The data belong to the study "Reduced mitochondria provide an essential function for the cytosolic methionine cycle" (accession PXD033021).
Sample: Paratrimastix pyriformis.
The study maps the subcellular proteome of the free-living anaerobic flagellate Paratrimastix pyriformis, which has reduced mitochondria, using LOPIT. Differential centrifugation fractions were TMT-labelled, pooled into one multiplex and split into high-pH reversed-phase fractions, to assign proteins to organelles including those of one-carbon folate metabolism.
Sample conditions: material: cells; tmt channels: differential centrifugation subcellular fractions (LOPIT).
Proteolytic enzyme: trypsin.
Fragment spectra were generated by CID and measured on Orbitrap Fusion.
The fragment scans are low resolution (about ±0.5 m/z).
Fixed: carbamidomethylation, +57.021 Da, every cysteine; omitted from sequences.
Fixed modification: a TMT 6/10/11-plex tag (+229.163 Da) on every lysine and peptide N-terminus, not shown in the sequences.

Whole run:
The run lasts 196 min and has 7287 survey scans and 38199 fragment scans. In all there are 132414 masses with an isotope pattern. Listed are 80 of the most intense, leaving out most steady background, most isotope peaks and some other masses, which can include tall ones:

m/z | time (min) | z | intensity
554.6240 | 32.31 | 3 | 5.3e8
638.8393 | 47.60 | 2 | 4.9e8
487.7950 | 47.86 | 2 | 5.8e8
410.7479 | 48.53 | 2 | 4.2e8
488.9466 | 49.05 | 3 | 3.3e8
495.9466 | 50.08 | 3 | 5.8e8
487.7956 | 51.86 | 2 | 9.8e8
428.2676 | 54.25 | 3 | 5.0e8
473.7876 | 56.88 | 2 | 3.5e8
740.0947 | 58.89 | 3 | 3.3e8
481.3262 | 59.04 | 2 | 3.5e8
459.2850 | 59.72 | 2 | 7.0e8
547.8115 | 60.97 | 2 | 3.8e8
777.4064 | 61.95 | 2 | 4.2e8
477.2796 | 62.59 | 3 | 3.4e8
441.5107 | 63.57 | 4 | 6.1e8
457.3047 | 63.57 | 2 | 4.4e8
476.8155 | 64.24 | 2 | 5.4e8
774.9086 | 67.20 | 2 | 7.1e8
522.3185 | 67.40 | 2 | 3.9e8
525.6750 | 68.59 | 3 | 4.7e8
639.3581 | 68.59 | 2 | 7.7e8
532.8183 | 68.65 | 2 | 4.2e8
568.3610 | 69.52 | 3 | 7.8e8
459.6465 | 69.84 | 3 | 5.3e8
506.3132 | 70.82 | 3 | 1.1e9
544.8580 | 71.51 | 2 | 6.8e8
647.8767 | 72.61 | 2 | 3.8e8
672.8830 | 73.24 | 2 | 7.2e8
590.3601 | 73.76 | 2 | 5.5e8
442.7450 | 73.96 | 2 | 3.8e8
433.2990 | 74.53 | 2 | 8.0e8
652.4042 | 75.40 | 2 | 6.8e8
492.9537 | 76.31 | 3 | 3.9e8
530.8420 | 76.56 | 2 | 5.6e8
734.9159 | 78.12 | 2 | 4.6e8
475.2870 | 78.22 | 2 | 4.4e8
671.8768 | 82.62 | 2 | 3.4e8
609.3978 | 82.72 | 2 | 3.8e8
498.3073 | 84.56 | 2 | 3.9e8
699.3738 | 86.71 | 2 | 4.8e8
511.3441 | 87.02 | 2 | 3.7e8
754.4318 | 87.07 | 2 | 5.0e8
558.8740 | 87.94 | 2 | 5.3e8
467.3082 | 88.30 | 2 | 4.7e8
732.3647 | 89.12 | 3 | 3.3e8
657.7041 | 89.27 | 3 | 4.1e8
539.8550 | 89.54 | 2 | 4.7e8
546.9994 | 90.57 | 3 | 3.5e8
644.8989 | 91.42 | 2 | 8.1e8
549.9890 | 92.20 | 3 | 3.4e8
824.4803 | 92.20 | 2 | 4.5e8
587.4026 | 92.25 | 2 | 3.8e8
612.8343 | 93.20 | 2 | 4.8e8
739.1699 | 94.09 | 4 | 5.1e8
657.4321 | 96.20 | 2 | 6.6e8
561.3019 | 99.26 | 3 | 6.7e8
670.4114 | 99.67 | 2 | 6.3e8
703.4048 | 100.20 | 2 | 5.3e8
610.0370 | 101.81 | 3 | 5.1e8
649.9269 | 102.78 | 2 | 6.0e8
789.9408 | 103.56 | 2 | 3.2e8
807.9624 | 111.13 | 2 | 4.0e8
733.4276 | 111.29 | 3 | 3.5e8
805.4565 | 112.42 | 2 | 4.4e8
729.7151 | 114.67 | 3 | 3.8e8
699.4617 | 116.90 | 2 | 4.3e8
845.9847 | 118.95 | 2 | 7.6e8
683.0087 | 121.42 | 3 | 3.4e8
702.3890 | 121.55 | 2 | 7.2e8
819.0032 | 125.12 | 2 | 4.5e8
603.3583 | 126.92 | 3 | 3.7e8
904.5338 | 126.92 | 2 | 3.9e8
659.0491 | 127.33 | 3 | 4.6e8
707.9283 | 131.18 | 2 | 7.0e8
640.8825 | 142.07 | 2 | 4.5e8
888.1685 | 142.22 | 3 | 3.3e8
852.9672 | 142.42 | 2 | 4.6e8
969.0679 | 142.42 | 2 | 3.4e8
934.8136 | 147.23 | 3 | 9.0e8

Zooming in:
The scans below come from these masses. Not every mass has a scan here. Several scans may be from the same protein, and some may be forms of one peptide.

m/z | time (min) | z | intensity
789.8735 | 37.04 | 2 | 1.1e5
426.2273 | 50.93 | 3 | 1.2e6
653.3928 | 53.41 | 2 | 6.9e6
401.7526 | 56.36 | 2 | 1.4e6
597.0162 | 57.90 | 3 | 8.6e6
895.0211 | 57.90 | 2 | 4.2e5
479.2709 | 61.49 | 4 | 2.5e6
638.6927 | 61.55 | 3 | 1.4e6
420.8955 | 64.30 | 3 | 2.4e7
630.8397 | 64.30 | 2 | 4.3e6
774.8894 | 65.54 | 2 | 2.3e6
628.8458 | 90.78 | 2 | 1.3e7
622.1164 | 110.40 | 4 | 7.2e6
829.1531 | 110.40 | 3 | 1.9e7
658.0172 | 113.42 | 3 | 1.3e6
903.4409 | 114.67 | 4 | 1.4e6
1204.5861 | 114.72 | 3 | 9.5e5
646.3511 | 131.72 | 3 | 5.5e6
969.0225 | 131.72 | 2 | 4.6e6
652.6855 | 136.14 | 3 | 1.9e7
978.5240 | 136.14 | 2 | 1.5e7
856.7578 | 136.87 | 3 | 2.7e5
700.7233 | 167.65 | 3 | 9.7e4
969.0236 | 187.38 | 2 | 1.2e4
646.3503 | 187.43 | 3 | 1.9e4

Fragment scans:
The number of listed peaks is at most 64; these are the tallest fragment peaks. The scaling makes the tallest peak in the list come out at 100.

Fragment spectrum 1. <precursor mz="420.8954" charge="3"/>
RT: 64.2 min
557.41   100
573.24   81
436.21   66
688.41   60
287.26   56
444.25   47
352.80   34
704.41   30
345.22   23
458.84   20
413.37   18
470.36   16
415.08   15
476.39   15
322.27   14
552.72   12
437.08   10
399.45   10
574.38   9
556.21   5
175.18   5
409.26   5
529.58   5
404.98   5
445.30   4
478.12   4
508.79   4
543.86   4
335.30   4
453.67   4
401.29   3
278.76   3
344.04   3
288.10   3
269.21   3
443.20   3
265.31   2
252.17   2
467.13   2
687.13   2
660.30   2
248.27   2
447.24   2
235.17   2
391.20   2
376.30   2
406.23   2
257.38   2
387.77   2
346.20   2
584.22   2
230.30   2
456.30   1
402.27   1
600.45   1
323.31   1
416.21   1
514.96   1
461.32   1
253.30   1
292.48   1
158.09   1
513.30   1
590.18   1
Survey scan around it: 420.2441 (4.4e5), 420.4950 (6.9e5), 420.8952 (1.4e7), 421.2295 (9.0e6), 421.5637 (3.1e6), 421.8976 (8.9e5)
Peptide matches:
* DVIMHNFR, 0.99
Identified fragments: y1 = 175.18; y4++ = 287.26; y2 = 322.27; b1 = 345.22; y5++ = 352.80; y6++ = 409.26; b5++ = 413.37; p-H2O+++ = 415.08; y3 = 436.21; y3 13C = 437.08; b2 = 444.25; b2 13C = 445.30; y7++ = 458.84; b6++ = 470.36; b7++ = 543.86; b3 = 557.41; y4 = 573.24; y4 13C = 574.38; b4 = 688.41; y5 = 704.41

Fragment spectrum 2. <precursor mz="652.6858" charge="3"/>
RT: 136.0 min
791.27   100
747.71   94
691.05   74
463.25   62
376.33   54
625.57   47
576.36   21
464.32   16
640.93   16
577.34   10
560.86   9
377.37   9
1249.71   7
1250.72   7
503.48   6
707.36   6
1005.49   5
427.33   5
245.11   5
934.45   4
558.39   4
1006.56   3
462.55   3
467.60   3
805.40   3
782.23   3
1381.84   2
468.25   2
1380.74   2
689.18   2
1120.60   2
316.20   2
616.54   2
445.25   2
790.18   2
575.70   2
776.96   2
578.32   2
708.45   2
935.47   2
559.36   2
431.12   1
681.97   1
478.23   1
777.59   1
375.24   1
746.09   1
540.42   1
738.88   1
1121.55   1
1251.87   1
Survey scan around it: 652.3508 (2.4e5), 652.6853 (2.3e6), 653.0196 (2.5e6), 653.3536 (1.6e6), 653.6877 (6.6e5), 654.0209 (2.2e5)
Peptide matches:
* TFVLDEADEMLSK, 0.99
Identified fragments: y1 = 376.33; y1 13C = 377.37; y2 = 463.25; y2 13C = 464.32; b2 = 478.23; y3-H2O = 558.39; y3-H2O 13C = 559.36; b8++ = 560.86; y3 = 576.36; b9++ = 625.57; b10++ = 691.05; y4 = 707.36; y4 13C = 708.45; b11++ = 747.71; b12++ = 791.27; b5 = 805.40; b6 = 934.45; b6 13C = 935.47; b7 = 1005.49; b7 13C = 1006.56; b8 = 1120.60; b8 13C = 1121.55; b9 = 1249.71; b9 13C = 1250.72; b10 = 1380.74; b10 13C = 1381.84

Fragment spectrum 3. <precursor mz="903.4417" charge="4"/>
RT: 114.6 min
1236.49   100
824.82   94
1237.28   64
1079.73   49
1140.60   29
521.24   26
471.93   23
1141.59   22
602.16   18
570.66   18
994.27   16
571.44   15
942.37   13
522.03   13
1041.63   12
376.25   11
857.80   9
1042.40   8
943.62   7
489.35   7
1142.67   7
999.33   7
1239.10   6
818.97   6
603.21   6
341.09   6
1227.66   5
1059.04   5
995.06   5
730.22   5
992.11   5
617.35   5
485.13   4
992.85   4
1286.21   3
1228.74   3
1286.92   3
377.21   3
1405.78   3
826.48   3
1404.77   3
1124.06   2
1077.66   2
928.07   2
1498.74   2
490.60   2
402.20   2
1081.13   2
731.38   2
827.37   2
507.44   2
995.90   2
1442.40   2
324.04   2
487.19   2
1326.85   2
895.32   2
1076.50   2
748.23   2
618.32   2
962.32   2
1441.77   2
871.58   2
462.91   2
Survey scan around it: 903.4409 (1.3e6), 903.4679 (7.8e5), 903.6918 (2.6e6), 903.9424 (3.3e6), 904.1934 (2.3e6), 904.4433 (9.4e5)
Peptide matches:
* QEDPQDVVPEEEPEDNSVHTFDDLQLK, 0.90
Identified fragments: y1 = 376.25; y1 13C = 377.21; b6++ or y6-H2O++ = 471.93; b2 = 487.19; y2 = 489.35; b7++ = 521.24; b8++ = 570.66; b3 = 602.16; b3 13C = 603.21; y3 = 617.35; y3 13C = 618.32; y19+++ = 824.82; y20+++ = 857.80; b6 = 942.37; y15++ = 994.27; b7 = 1041.63; b8 = 1140.60; b8 13C = 1141.59; y19++ = 1236.49

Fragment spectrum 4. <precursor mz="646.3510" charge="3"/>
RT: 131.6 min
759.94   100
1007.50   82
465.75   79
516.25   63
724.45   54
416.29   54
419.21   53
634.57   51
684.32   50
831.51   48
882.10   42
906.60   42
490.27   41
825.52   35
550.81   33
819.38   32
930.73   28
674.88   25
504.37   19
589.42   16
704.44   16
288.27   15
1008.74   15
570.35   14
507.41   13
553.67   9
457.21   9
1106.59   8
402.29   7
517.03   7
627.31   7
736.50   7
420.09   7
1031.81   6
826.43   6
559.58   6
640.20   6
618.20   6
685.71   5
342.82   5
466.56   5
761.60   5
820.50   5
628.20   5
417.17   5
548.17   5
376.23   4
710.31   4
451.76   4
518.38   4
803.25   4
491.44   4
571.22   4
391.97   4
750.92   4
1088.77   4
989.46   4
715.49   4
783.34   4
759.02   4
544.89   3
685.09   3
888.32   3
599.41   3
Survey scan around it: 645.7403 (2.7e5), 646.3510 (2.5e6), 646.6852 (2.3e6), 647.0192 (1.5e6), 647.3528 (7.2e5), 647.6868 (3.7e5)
Peptide matches:
* GVAINFVTSDDVAMLR, 0.99
Identified fragments: y2 = 288.27; y3 = 419.21; y3 13C = 420.09; b3 = 457.21; y4 = 490.27; y4 13C = 491.44; y9++ = 504.37; b8-H2O++ = 507.41; b8++ = 516.25; b9-H2O++ = 550.81; y10++ = 553.67; b4 = 570.35; b4 13C = 571.22; y5 = 589.42; y11++ = 627.31; b11++ = 674.88; y12++ or b5 = 684.32; y6 = 704.44; b12++ = 724.45; b13++ = 759.94; y7 = 819.38; y7 13C = 820.50; b14++ = 825.52; b6 = 831.51; b15++ = 882.10; y8 = 906.60; b7 = 930.73; y9 = 1007.50; b8 = 1031.81; y10 = 1106.59

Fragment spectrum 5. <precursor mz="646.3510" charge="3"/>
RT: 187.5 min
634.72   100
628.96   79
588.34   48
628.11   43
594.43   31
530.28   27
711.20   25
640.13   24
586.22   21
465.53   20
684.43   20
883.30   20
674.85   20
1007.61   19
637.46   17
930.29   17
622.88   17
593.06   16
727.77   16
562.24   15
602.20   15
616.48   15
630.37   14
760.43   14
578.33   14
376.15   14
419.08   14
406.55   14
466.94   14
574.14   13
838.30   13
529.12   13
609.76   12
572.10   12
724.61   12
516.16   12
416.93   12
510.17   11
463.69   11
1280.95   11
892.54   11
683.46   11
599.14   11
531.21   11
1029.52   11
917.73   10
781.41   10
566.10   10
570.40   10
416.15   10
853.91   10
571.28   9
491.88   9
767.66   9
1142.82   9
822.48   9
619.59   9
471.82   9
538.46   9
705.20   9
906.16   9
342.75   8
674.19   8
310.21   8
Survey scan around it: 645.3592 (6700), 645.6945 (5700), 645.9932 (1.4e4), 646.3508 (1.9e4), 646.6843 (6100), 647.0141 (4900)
Same precursor as scan 4, but 56 min later. Shared peaks include that scan's b4, b11++, b12++, y3 and y9.
Peptide matches:
* GVAINFVTSDDVAMLR, 0.90
Identified fragments: y3 = 419.08; b4 = 570.40; b11++ = 674.85; b5 or y12++ = 684.43; b12++ = 724.61; y9 = 1007.61

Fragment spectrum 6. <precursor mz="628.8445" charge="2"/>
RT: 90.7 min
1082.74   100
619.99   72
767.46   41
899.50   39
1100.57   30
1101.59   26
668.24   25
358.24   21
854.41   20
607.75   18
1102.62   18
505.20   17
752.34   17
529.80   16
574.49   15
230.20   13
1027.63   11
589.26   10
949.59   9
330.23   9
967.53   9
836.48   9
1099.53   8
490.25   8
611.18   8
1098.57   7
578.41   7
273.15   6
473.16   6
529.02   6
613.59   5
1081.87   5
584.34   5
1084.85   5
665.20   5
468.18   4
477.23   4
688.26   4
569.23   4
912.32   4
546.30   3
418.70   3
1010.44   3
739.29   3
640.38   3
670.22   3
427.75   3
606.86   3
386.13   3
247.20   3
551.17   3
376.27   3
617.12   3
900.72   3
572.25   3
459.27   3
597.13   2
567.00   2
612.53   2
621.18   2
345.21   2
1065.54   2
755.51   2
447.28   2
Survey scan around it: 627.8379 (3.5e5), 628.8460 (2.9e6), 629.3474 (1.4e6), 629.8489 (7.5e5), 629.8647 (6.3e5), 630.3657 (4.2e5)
Peptide matches:
* QFYVSLDR, 0.99
Identified fragments: y2-NH3 = 273.15; a1 = 330.23; b1 = 358.24; y3-NH3 = 386.13; y4-NH3 = 473.16; a2 = 477.23; y4 = 490.25; b2 = 505.20; y5-NH3 = 572.25; y5 = 589.26; p-H2O++ = 619.99; a3 = 640.38; b3 = 668.24; y6 = 752.34; b4 = 767.46; b5-H2O = 836.48; b5 = 854.41; y7 = 899.50; b6-H2O = 949.59; b6 = 967.53; b7-NH3 = 1065.54; b7 = 1082.74

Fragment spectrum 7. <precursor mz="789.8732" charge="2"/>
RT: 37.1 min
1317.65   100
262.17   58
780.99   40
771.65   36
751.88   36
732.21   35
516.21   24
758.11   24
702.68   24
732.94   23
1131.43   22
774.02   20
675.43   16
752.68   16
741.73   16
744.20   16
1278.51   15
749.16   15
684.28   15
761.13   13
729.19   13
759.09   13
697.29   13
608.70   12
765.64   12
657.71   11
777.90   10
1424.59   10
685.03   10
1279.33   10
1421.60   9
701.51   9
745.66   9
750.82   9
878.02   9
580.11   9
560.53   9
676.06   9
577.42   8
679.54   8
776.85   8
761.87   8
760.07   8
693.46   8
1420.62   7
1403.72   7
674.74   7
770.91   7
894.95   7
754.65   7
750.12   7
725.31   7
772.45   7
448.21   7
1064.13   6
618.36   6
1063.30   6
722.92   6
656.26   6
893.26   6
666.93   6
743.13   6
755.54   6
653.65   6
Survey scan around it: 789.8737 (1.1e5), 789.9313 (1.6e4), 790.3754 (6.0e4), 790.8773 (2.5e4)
Peptide matches:
* ATGGPAGTCEADSR, 0.99
Identified fragments: y2 = 262.17; y4 = 448.21; b4 = 516.21; y5 = 577.42; a6 = 656.26; b6 = 684.28; p-H2O++ = 780.99; y10 = 1063.30; b10 = 1131.43; y13 = 1278.51; y13 13C = 1279.33; b12 = 1317.65

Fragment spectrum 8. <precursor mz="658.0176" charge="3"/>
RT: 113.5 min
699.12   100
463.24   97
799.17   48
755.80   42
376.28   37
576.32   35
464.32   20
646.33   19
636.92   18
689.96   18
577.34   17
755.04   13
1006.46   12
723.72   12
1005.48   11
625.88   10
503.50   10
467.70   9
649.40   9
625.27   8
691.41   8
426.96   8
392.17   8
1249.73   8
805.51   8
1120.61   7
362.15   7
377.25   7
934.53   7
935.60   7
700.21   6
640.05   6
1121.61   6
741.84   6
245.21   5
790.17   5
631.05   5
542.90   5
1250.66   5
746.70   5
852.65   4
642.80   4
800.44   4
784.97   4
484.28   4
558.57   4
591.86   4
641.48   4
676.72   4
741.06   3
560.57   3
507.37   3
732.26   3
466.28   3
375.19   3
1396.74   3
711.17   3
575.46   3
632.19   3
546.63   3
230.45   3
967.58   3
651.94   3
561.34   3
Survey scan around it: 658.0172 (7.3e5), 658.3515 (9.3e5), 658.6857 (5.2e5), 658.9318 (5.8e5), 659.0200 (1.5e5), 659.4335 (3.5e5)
Compared with scan 2, this peptide measures about 16.00 Da heavier. The peaks in common include that scan's b6, b7, b8, b9, b9++, y1, y2 and y3. Shifted by that mass, divided by the ion's charge: scan 2's b10 to 1396.74, b10++ to 699.12, b11++ to 755.80, b12++ to 799.17.
Peptide matches:
* TFVLDEADEM[+15.9949]LSK, 0.99
Identified fragments: y1 = 376.28; y1 13C = 377.25; y5++ = 426.96; y2 = 463.24; y2 13C = 464.32; b6++ = 467.70; y6++ = 484.28; b7++ = 503.50; y3 = 576.32; b9++ = 625.27; b10-H2O++ or y10-NH3++ = 689.96; b10++ = 699.12; b11++ = 755.80; b12++ = 799.17; b5 = 805.51; y5 = 852.65; b6 = 934.53; y6 = 967.58; b7 = 1005.48; b8 = 1120.61; b8 13C = 1121.61; b9 = 1249.73; b9 13C = 1250.66; b10 = 1396.74

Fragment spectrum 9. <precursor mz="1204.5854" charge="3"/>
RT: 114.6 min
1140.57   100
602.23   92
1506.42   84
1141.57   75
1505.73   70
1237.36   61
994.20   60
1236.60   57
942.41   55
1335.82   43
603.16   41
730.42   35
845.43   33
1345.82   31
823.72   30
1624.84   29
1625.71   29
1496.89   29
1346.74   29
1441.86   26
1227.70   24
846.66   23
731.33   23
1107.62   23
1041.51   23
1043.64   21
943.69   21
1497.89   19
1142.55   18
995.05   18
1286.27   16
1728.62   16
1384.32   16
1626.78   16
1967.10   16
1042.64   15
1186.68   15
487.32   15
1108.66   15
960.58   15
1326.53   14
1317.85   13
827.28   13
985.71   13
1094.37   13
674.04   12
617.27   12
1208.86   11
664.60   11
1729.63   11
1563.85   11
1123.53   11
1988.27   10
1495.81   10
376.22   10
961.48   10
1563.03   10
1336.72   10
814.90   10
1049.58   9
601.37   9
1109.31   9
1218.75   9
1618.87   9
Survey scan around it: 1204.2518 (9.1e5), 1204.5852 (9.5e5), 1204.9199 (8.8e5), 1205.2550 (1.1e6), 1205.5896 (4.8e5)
Against scan 3, this peptide measures about 1.00 Da heavier. The peaks in common include scan 3's b3, b6, b7, b8, y1, y3, y15++ and y19++.
Peptide matches:
* QEDPQDVVPEEEPEDN[+0.9840]SVHTFDDLQLK, 0.65
Identified fragments: y1 = 376.22; b2 = 487.32; b3 = 602.23; b3 13C = 603.16; y3 = 617.27; y4 = 730.42; b5 = 827.28; y5 = 845.43; b6 = 942.41; y6 = 960.58; y6 13C = 961.48; y15-H2O++ = 985.71; y15++ = 994.20; b7 = 1041.51; b7 13C = 1042.64; y7 = 1107.62; y7 13C = 1108.66; y17++ or b8-NH3 = 1123.53; b8 = 1140.57; b8 13C = 1141.57; y8 = 1208.86; y19-H2O++ = 1227.70; y19++ = 1236.60; y20++ = 1286.27; b21-H2O++ = 1317.85; b21++ = 1326.53; y21++ = 1335.82; y9 = 1345.82; y9 13C = 1346.74; b22++ or y22-H2O++ = 1384.32; b23++ = 1441.86; b11 = 1495.81; y24-H2O++ = 1496.89; y24++ = 1505.73; y25++ = 1563.03; b26++ or y26-H2O++ = 1618.87; b12 = 1624.84; b12 13C = 1625.71

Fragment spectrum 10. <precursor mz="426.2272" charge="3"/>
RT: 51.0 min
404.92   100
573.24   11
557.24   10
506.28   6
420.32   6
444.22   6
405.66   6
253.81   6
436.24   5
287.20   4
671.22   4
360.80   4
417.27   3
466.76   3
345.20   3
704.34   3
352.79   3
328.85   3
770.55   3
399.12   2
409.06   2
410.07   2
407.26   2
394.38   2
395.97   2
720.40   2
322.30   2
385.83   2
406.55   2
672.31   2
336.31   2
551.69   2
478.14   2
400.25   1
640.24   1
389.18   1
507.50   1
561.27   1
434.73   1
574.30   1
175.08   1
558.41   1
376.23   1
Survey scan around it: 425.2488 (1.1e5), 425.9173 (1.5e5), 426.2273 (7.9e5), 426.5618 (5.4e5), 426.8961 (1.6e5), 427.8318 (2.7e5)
Relative to scan 1, this peptide measures about 16.00 Da heavier. Recurring here: scan 1's b1, b2, b3, y3, y4 and y4++. Moved by the same mass, divided by the ion's charge: scan 1's b4 to 704.34, y5 to 720.40, y5++ to 360.80, y6++ to 417.27, y7++ to 466.76.
Peptide matches:
* DVIM[+15.9949]HNFR, 0.99
Identified fragments: y4++ = 287.20; b1 = 345.20; b4++ = 352.79; y5++ = 360.80; y6++ = 417.27; y3 = 436.24; b2 = 444.22; y7++ = 466.76; b3 = 557.24; b3 13C = 558.41; y4 = 573.24; y4 13C = 574.30; b4 = 704.34; y5 = 720.40

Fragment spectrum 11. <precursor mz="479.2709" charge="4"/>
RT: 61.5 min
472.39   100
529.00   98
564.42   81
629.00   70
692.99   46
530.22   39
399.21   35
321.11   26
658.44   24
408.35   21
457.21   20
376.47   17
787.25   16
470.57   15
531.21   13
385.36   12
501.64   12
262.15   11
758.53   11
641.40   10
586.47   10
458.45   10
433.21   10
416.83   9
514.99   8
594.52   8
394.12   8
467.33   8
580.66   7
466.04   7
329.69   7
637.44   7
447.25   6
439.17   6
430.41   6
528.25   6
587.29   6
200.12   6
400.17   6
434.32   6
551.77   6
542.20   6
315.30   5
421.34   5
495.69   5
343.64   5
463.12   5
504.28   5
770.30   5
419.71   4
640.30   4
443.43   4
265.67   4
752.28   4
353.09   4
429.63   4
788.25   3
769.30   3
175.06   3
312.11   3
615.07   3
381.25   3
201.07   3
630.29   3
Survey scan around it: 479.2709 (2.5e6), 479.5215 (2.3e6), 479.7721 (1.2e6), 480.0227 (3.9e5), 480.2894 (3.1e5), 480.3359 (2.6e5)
Peptide matches:
* KVEQLAEQMHSR, 0.99
Identified fragments: y1 = 175.06; y2 = 262.15; y6-H2O++ = 385.36; y3 = 399.21; y3 13C = 400.17; b3++ = 408.35; b4++ = 472.39; b5++ = 529.00; y4 = 530.22; y4 13C = 531.21; b6++ = 564.42; b7++ = 629.00; y5-H2O = 640.30; y5 or a2 = 658.44; b8++ = 692.99; b9++ = 758.53; y6 = 787.25; y6 13C = 788.25

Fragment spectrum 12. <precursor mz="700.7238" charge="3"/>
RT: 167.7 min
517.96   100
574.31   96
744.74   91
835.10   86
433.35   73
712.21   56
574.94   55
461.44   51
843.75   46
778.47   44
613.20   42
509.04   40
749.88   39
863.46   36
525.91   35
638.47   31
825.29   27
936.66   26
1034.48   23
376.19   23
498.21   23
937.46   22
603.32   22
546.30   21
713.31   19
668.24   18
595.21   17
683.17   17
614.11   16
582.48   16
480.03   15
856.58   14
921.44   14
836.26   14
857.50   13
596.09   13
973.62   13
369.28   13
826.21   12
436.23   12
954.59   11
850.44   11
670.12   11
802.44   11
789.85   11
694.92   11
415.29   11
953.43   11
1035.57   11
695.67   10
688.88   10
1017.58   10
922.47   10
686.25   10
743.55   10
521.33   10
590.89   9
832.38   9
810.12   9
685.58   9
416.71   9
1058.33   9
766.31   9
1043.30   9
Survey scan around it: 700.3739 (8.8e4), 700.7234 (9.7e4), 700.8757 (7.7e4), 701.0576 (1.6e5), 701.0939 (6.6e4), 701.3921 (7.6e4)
Peptide matches:
* TATFSIALLQLVDENVH, 0.99
Identified fragments: y4 = 498.21; b8++ = 517.96; b9++ = 574.31; y5 = 613.20; y5 13C = 614.11; b10++ = 638.47; y6 = 712.21; y6 13C = 713.31; b12++ = 744.74; y7 = 825.29; y7 13C = 826.21; b6-H2O = 832.38; b6 or y15++ = 850.44; b7 = 921.44; b7 13C = 922.47; y8 = 953.43; b8 = 1034.48; b8 13C = 1035.57

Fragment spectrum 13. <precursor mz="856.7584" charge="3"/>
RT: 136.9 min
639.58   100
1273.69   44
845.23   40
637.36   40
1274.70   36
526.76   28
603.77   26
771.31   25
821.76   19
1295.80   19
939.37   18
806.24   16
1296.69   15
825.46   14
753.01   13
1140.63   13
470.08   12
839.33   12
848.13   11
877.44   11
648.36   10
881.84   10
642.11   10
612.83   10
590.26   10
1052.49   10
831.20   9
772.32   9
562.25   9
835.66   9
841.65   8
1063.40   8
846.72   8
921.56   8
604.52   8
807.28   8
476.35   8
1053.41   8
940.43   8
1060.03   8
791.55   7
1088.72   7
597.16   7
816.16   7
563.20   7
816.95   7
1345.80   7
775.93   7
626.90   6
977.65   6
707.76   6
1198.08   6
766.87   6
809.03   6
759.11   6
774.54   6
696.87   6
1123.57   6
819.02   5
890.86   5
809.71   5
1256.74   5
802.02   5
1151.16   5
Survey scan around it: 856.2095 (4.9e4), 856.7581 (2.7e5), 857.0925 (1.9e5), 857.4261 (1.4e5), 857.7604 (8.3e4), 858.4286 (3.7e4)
Peptide matches:
* DPAEEPAIATAPLWAESNWDR, 0.99
Identified fragments: y3 = 476.35; y4 = 590.26; b10-H2O++ = 603.77; b10++ = 612.83; y10++ = 637.36; b11-H2O++ = 639.58; b4 = 642.11; b11++ = 648.36; b12++ = 696.87; y13++ = 759.11; b5 = 771.31; b5 13C = 772.32; y6 = 806.24; y6 13C = 807.28; b14++ = 846.72; y7 = 877.44; b15++ = 881.84; b7-H2O = 921.56; b7 = 939.37; b7 13C = 940.43; b8 = 1052.49; b8 13C = 1053.41; y8 = 1063.40; b9 = 1123.57; y10 = 1273.69; y10 13C = 1274.70; b11 = 1295.80; b11 13C = 1296.69

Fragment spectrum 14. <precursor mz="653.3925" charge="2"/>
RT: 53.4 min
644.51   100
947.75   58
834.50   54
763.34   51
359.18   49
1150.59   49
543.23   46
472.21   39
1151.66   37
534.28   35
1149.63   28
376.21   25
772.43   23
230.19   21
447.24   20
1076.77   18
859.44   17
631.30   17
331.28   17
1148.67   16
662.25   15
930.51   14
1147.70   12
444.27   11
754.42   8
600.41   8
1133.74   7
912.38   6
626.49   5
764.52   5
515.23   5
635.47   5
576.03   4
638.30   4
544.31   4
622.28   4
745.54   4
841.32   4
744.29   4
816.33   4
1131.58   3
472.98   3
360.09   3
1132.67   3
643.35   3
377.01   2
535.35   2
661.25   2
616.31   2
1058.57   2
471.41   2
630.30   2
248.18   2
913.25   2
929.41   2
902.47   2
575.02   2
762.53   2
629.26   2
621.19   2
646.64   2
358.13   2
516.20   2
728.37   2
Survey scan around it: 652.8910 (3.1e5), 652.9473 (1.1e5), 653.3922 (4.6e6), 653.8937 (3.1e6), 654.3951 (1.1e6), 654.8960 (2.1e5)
Peptide matches:
* ELATQSAK, 0.99
Identified fragments: a1 = 331.28; b1 = 359.18; b1 13C = 360.09; y1 = 376.21; y1 13C = 377.01; a2 = 444.27; y2 = 447.24; b2 = 472.21; a3 = 515.23; y3 = 534.28; y3 13C = 535.35; b3 = 543.23; b3 13C = 544.31; a4 = 616.31; p-H2O++ = 644.51; y4 = 662.25; y5-H2O = 745.54; b5-H2O = 754.42; y5 = 763.34; y5 13C = 764.52; b5 = 772.43; y6-H2O = 816.33; y6 = 834.50; b6-H2O = 841.32; b6 = 859.44; a7 = 902.47; b7-H2O = 912.38; b7-H2O 13C = 913.25; b7 = 930.51; y7 = 947.75

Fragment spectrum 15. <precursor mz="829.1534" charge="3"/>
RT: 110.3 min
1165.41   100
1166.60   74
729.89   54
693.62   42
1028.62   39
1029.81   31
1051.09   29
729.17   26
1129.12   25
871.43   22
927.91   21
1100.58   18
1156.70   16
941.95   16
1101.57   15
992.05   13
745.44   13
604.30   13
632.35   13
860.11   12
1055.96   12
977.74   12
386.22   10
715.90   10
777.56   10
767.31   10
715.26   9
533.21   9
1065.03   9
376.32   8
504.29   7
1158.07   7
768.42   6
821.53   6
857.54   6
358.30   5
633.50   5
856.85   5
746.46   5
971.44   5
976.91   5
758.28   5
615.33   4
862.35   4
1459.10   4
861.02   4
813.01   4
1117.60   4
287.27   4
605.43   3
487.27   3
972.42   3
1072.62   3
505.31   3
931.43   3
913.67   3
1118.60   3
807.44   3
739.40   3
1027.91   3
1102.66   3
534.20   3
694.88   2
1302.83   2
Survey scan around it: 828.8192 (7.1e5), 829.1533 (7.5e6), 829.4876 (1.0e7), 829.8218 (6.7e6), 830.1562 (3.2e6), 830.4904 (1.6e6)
Peptide matches:
* GVFAYGFEKPSVIQQK, 0.99
Identified fragments: b1 = 287.27; y1 = 376.32; b2 = 386.22; y2-NH3 = 487.27; y2 = 504.29; b3 = 533.21; b3 13C = 534.20; b4 = 604.30; b4 13C = 605.43; y3-NH3 = 615.33; y3 = 632.35; y3 13C = 633.50; y8++ = 693.62; b9++ = 729.89; a5 = 739.40; y4 = 745.44; y4 13C = 746.46; b5 = 767.31; b11++ = 821.53; y11++ = 860.11; b12++ = 871.43; b13++ = 927.91; y6 = 931.43; y12++ = 941.95; b7 = 971.44; b7 13C = 972.42; b14++ = 992.05; y7 = 1028.62; y7 13C = 1029.81; y14++ = 1051.09; b15++ = 1055.96; b8 or y15++ = 1100.58

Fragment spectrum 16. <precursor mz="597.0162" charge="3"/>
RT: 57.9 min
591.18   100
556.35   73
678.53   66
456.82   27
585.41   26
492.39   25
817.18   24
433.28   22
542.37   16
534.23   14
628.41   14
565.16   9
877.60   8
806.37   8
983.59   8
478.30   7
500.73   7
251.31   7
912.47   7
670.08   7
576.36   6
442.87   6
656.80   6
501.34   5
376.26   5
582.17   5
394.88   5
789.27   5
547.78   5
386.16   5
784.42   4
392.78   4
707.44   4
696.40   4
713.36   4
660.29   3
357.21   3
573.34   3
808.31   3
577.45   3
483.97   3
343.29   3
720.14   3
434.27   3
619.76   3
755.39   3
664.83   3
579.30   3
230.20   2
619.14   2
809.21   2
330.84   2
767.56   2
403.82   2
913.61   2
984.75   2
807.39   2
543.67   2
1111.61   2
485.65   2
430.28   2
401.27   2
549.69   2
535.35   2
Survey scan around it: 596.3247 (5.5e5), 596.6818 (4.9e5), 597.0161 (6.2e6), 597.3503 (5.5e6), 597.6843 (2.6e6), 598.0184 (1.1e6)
Peptide matches:
* RDVIAQAQSGTGK, 0.99
Identified fragments: y1 = 376.26; b1 = 386.16; y6++ = 403.82; y2 = 433.28; y2 13C = 434.27; b6++ = 456.82; b7++ = 492.39; b2 = 501.34; y3 = 534.23; y3 13C = 535.35; b8++ = 556.35; y4-H2O = 573.34; b10++ = 628.41; y5 = 678.53; b4-NH3 = 696.40; b12++ = 707.44; b4 = 713.36; b5 = 784.42; y6 = 806.37; y6 13C = 807.39; y7 = 877.60; b6 = 912.47; b6 13C = 913.61; b7 = 983.59; b7 13C = 984.75; b8 = 1111.61

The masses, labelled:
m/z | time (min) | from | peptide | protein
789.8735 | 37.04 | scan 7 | ATGGPAGTCEADSR | Nicastrin (A0ABQ8UHS9)
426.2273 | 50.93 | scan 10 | DVIM[+15.9949]HNFR | RNA helicase (A0ABQ8UPS0)
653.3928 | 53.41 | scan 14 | ELATQSAK | RNA helicase (A0ABQ8UPS0)
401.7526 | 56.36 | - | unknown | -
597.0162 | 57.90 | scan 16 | RDVIAQAQSGTGK | RNA helicase (A0ABQ8UPS0)
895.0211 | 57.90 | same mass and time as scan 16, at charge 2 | RDVIAQAQSGTGK | RNA helicase (A0ABQ8UPS0)
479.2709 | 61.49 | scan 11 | KVEQLAEQMHSR | RNA helicase (A0ABQ8UPS0)
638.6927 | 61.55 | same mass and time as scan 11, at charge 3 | KVEQLAEQMHSR | RNA helicase (A0ABQ8UPS0)
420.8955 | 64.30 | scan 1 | DVIMHNFR | RNA helicase (A0ABQ8UPS0)
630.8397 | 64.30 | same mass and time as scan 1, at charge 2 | DVIMHNFR | RNA helicase (A0ABQ8UPS0)
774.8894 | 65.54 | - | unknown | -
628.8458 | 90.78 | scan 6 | QFYVSLDR | RNA helicase (A0ABQ8UPS0)
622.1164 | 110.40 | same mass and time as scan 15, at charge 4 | GVFAYGFEKPSVIQQK | RNA helicase (A0ABQ8UPS0)
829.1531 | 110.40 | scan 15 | GVFAYGFEKPSVIQQK | RNA helicase (A0ABQ8UPS0)
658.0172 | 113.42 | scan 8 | TFVLDEADEM[+15.9949]LSK | RNA helicase (A0ABQ8UPS0)
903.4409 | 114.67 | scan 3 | QEDPQDVVPEEEPEDNSVHTFDDLQLK | RNA helicase (A0ABQ8UPS0)
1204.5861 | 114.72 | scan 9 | QEDPQDVVPEEEPEDN[+0.9840]SVHTFDDLQLK (uncertain) | RNA helicase (A0ABQ8UPS0), if the peptide is right
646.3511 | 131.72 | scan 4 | GVAINFVTSDDVAMLR | RNA helicase (A0ABQ8UPS0)
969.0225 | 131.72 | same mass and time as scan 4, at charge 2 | GVAINFVTSDDVAMLR | RNA helicase (A0ABQ8UPS0)
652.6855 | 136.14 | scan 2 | TFVLDEADEMLSK | RNA helicase (A0ABQ8UPS0)
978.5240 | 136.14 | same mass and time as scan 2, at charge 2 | TFVLDEADEMLSK | RNA helicase (A0ABQ8UPS0)
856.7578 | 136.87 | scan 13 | DPAEEPAIATAPLWAESNWDR | Nicastrin (A0ABQ8UHS9)
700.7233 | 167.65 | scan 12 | TATFSIALLQLVDENVH | RNA helicase (A0ABQ8UPS0)
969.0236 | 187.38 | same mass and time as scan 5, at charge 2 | GVAINFVTSDDVAMLR | RNA helicase (A0ABQ8UPS0)
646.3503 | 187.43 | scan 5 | GVAINFVTSDDVAMLR | RNA helicase (A0ABQ8UPS0)

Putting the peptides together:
- Scans 1, 2, 3, 4, 5, 6, 8, 10, 11, 12, 14, 15 and 16: 10 peptides of RNA helicase (PAPYR_2619, A0ABQ8UPS0). These scans cover residues 16-42, 48-63, 72-101, 113-120, 180-192, 250-257, 286-297, 314-321 and 372-387 of its 409 residues. Scan 9 may belong here too.
- Scans 7 and 13: 2 peptides of Nicastrin (PAPYR_5294, A0ABQ8UHS9). These scans cover residues 525-538 and 578-598 of its 644 residues.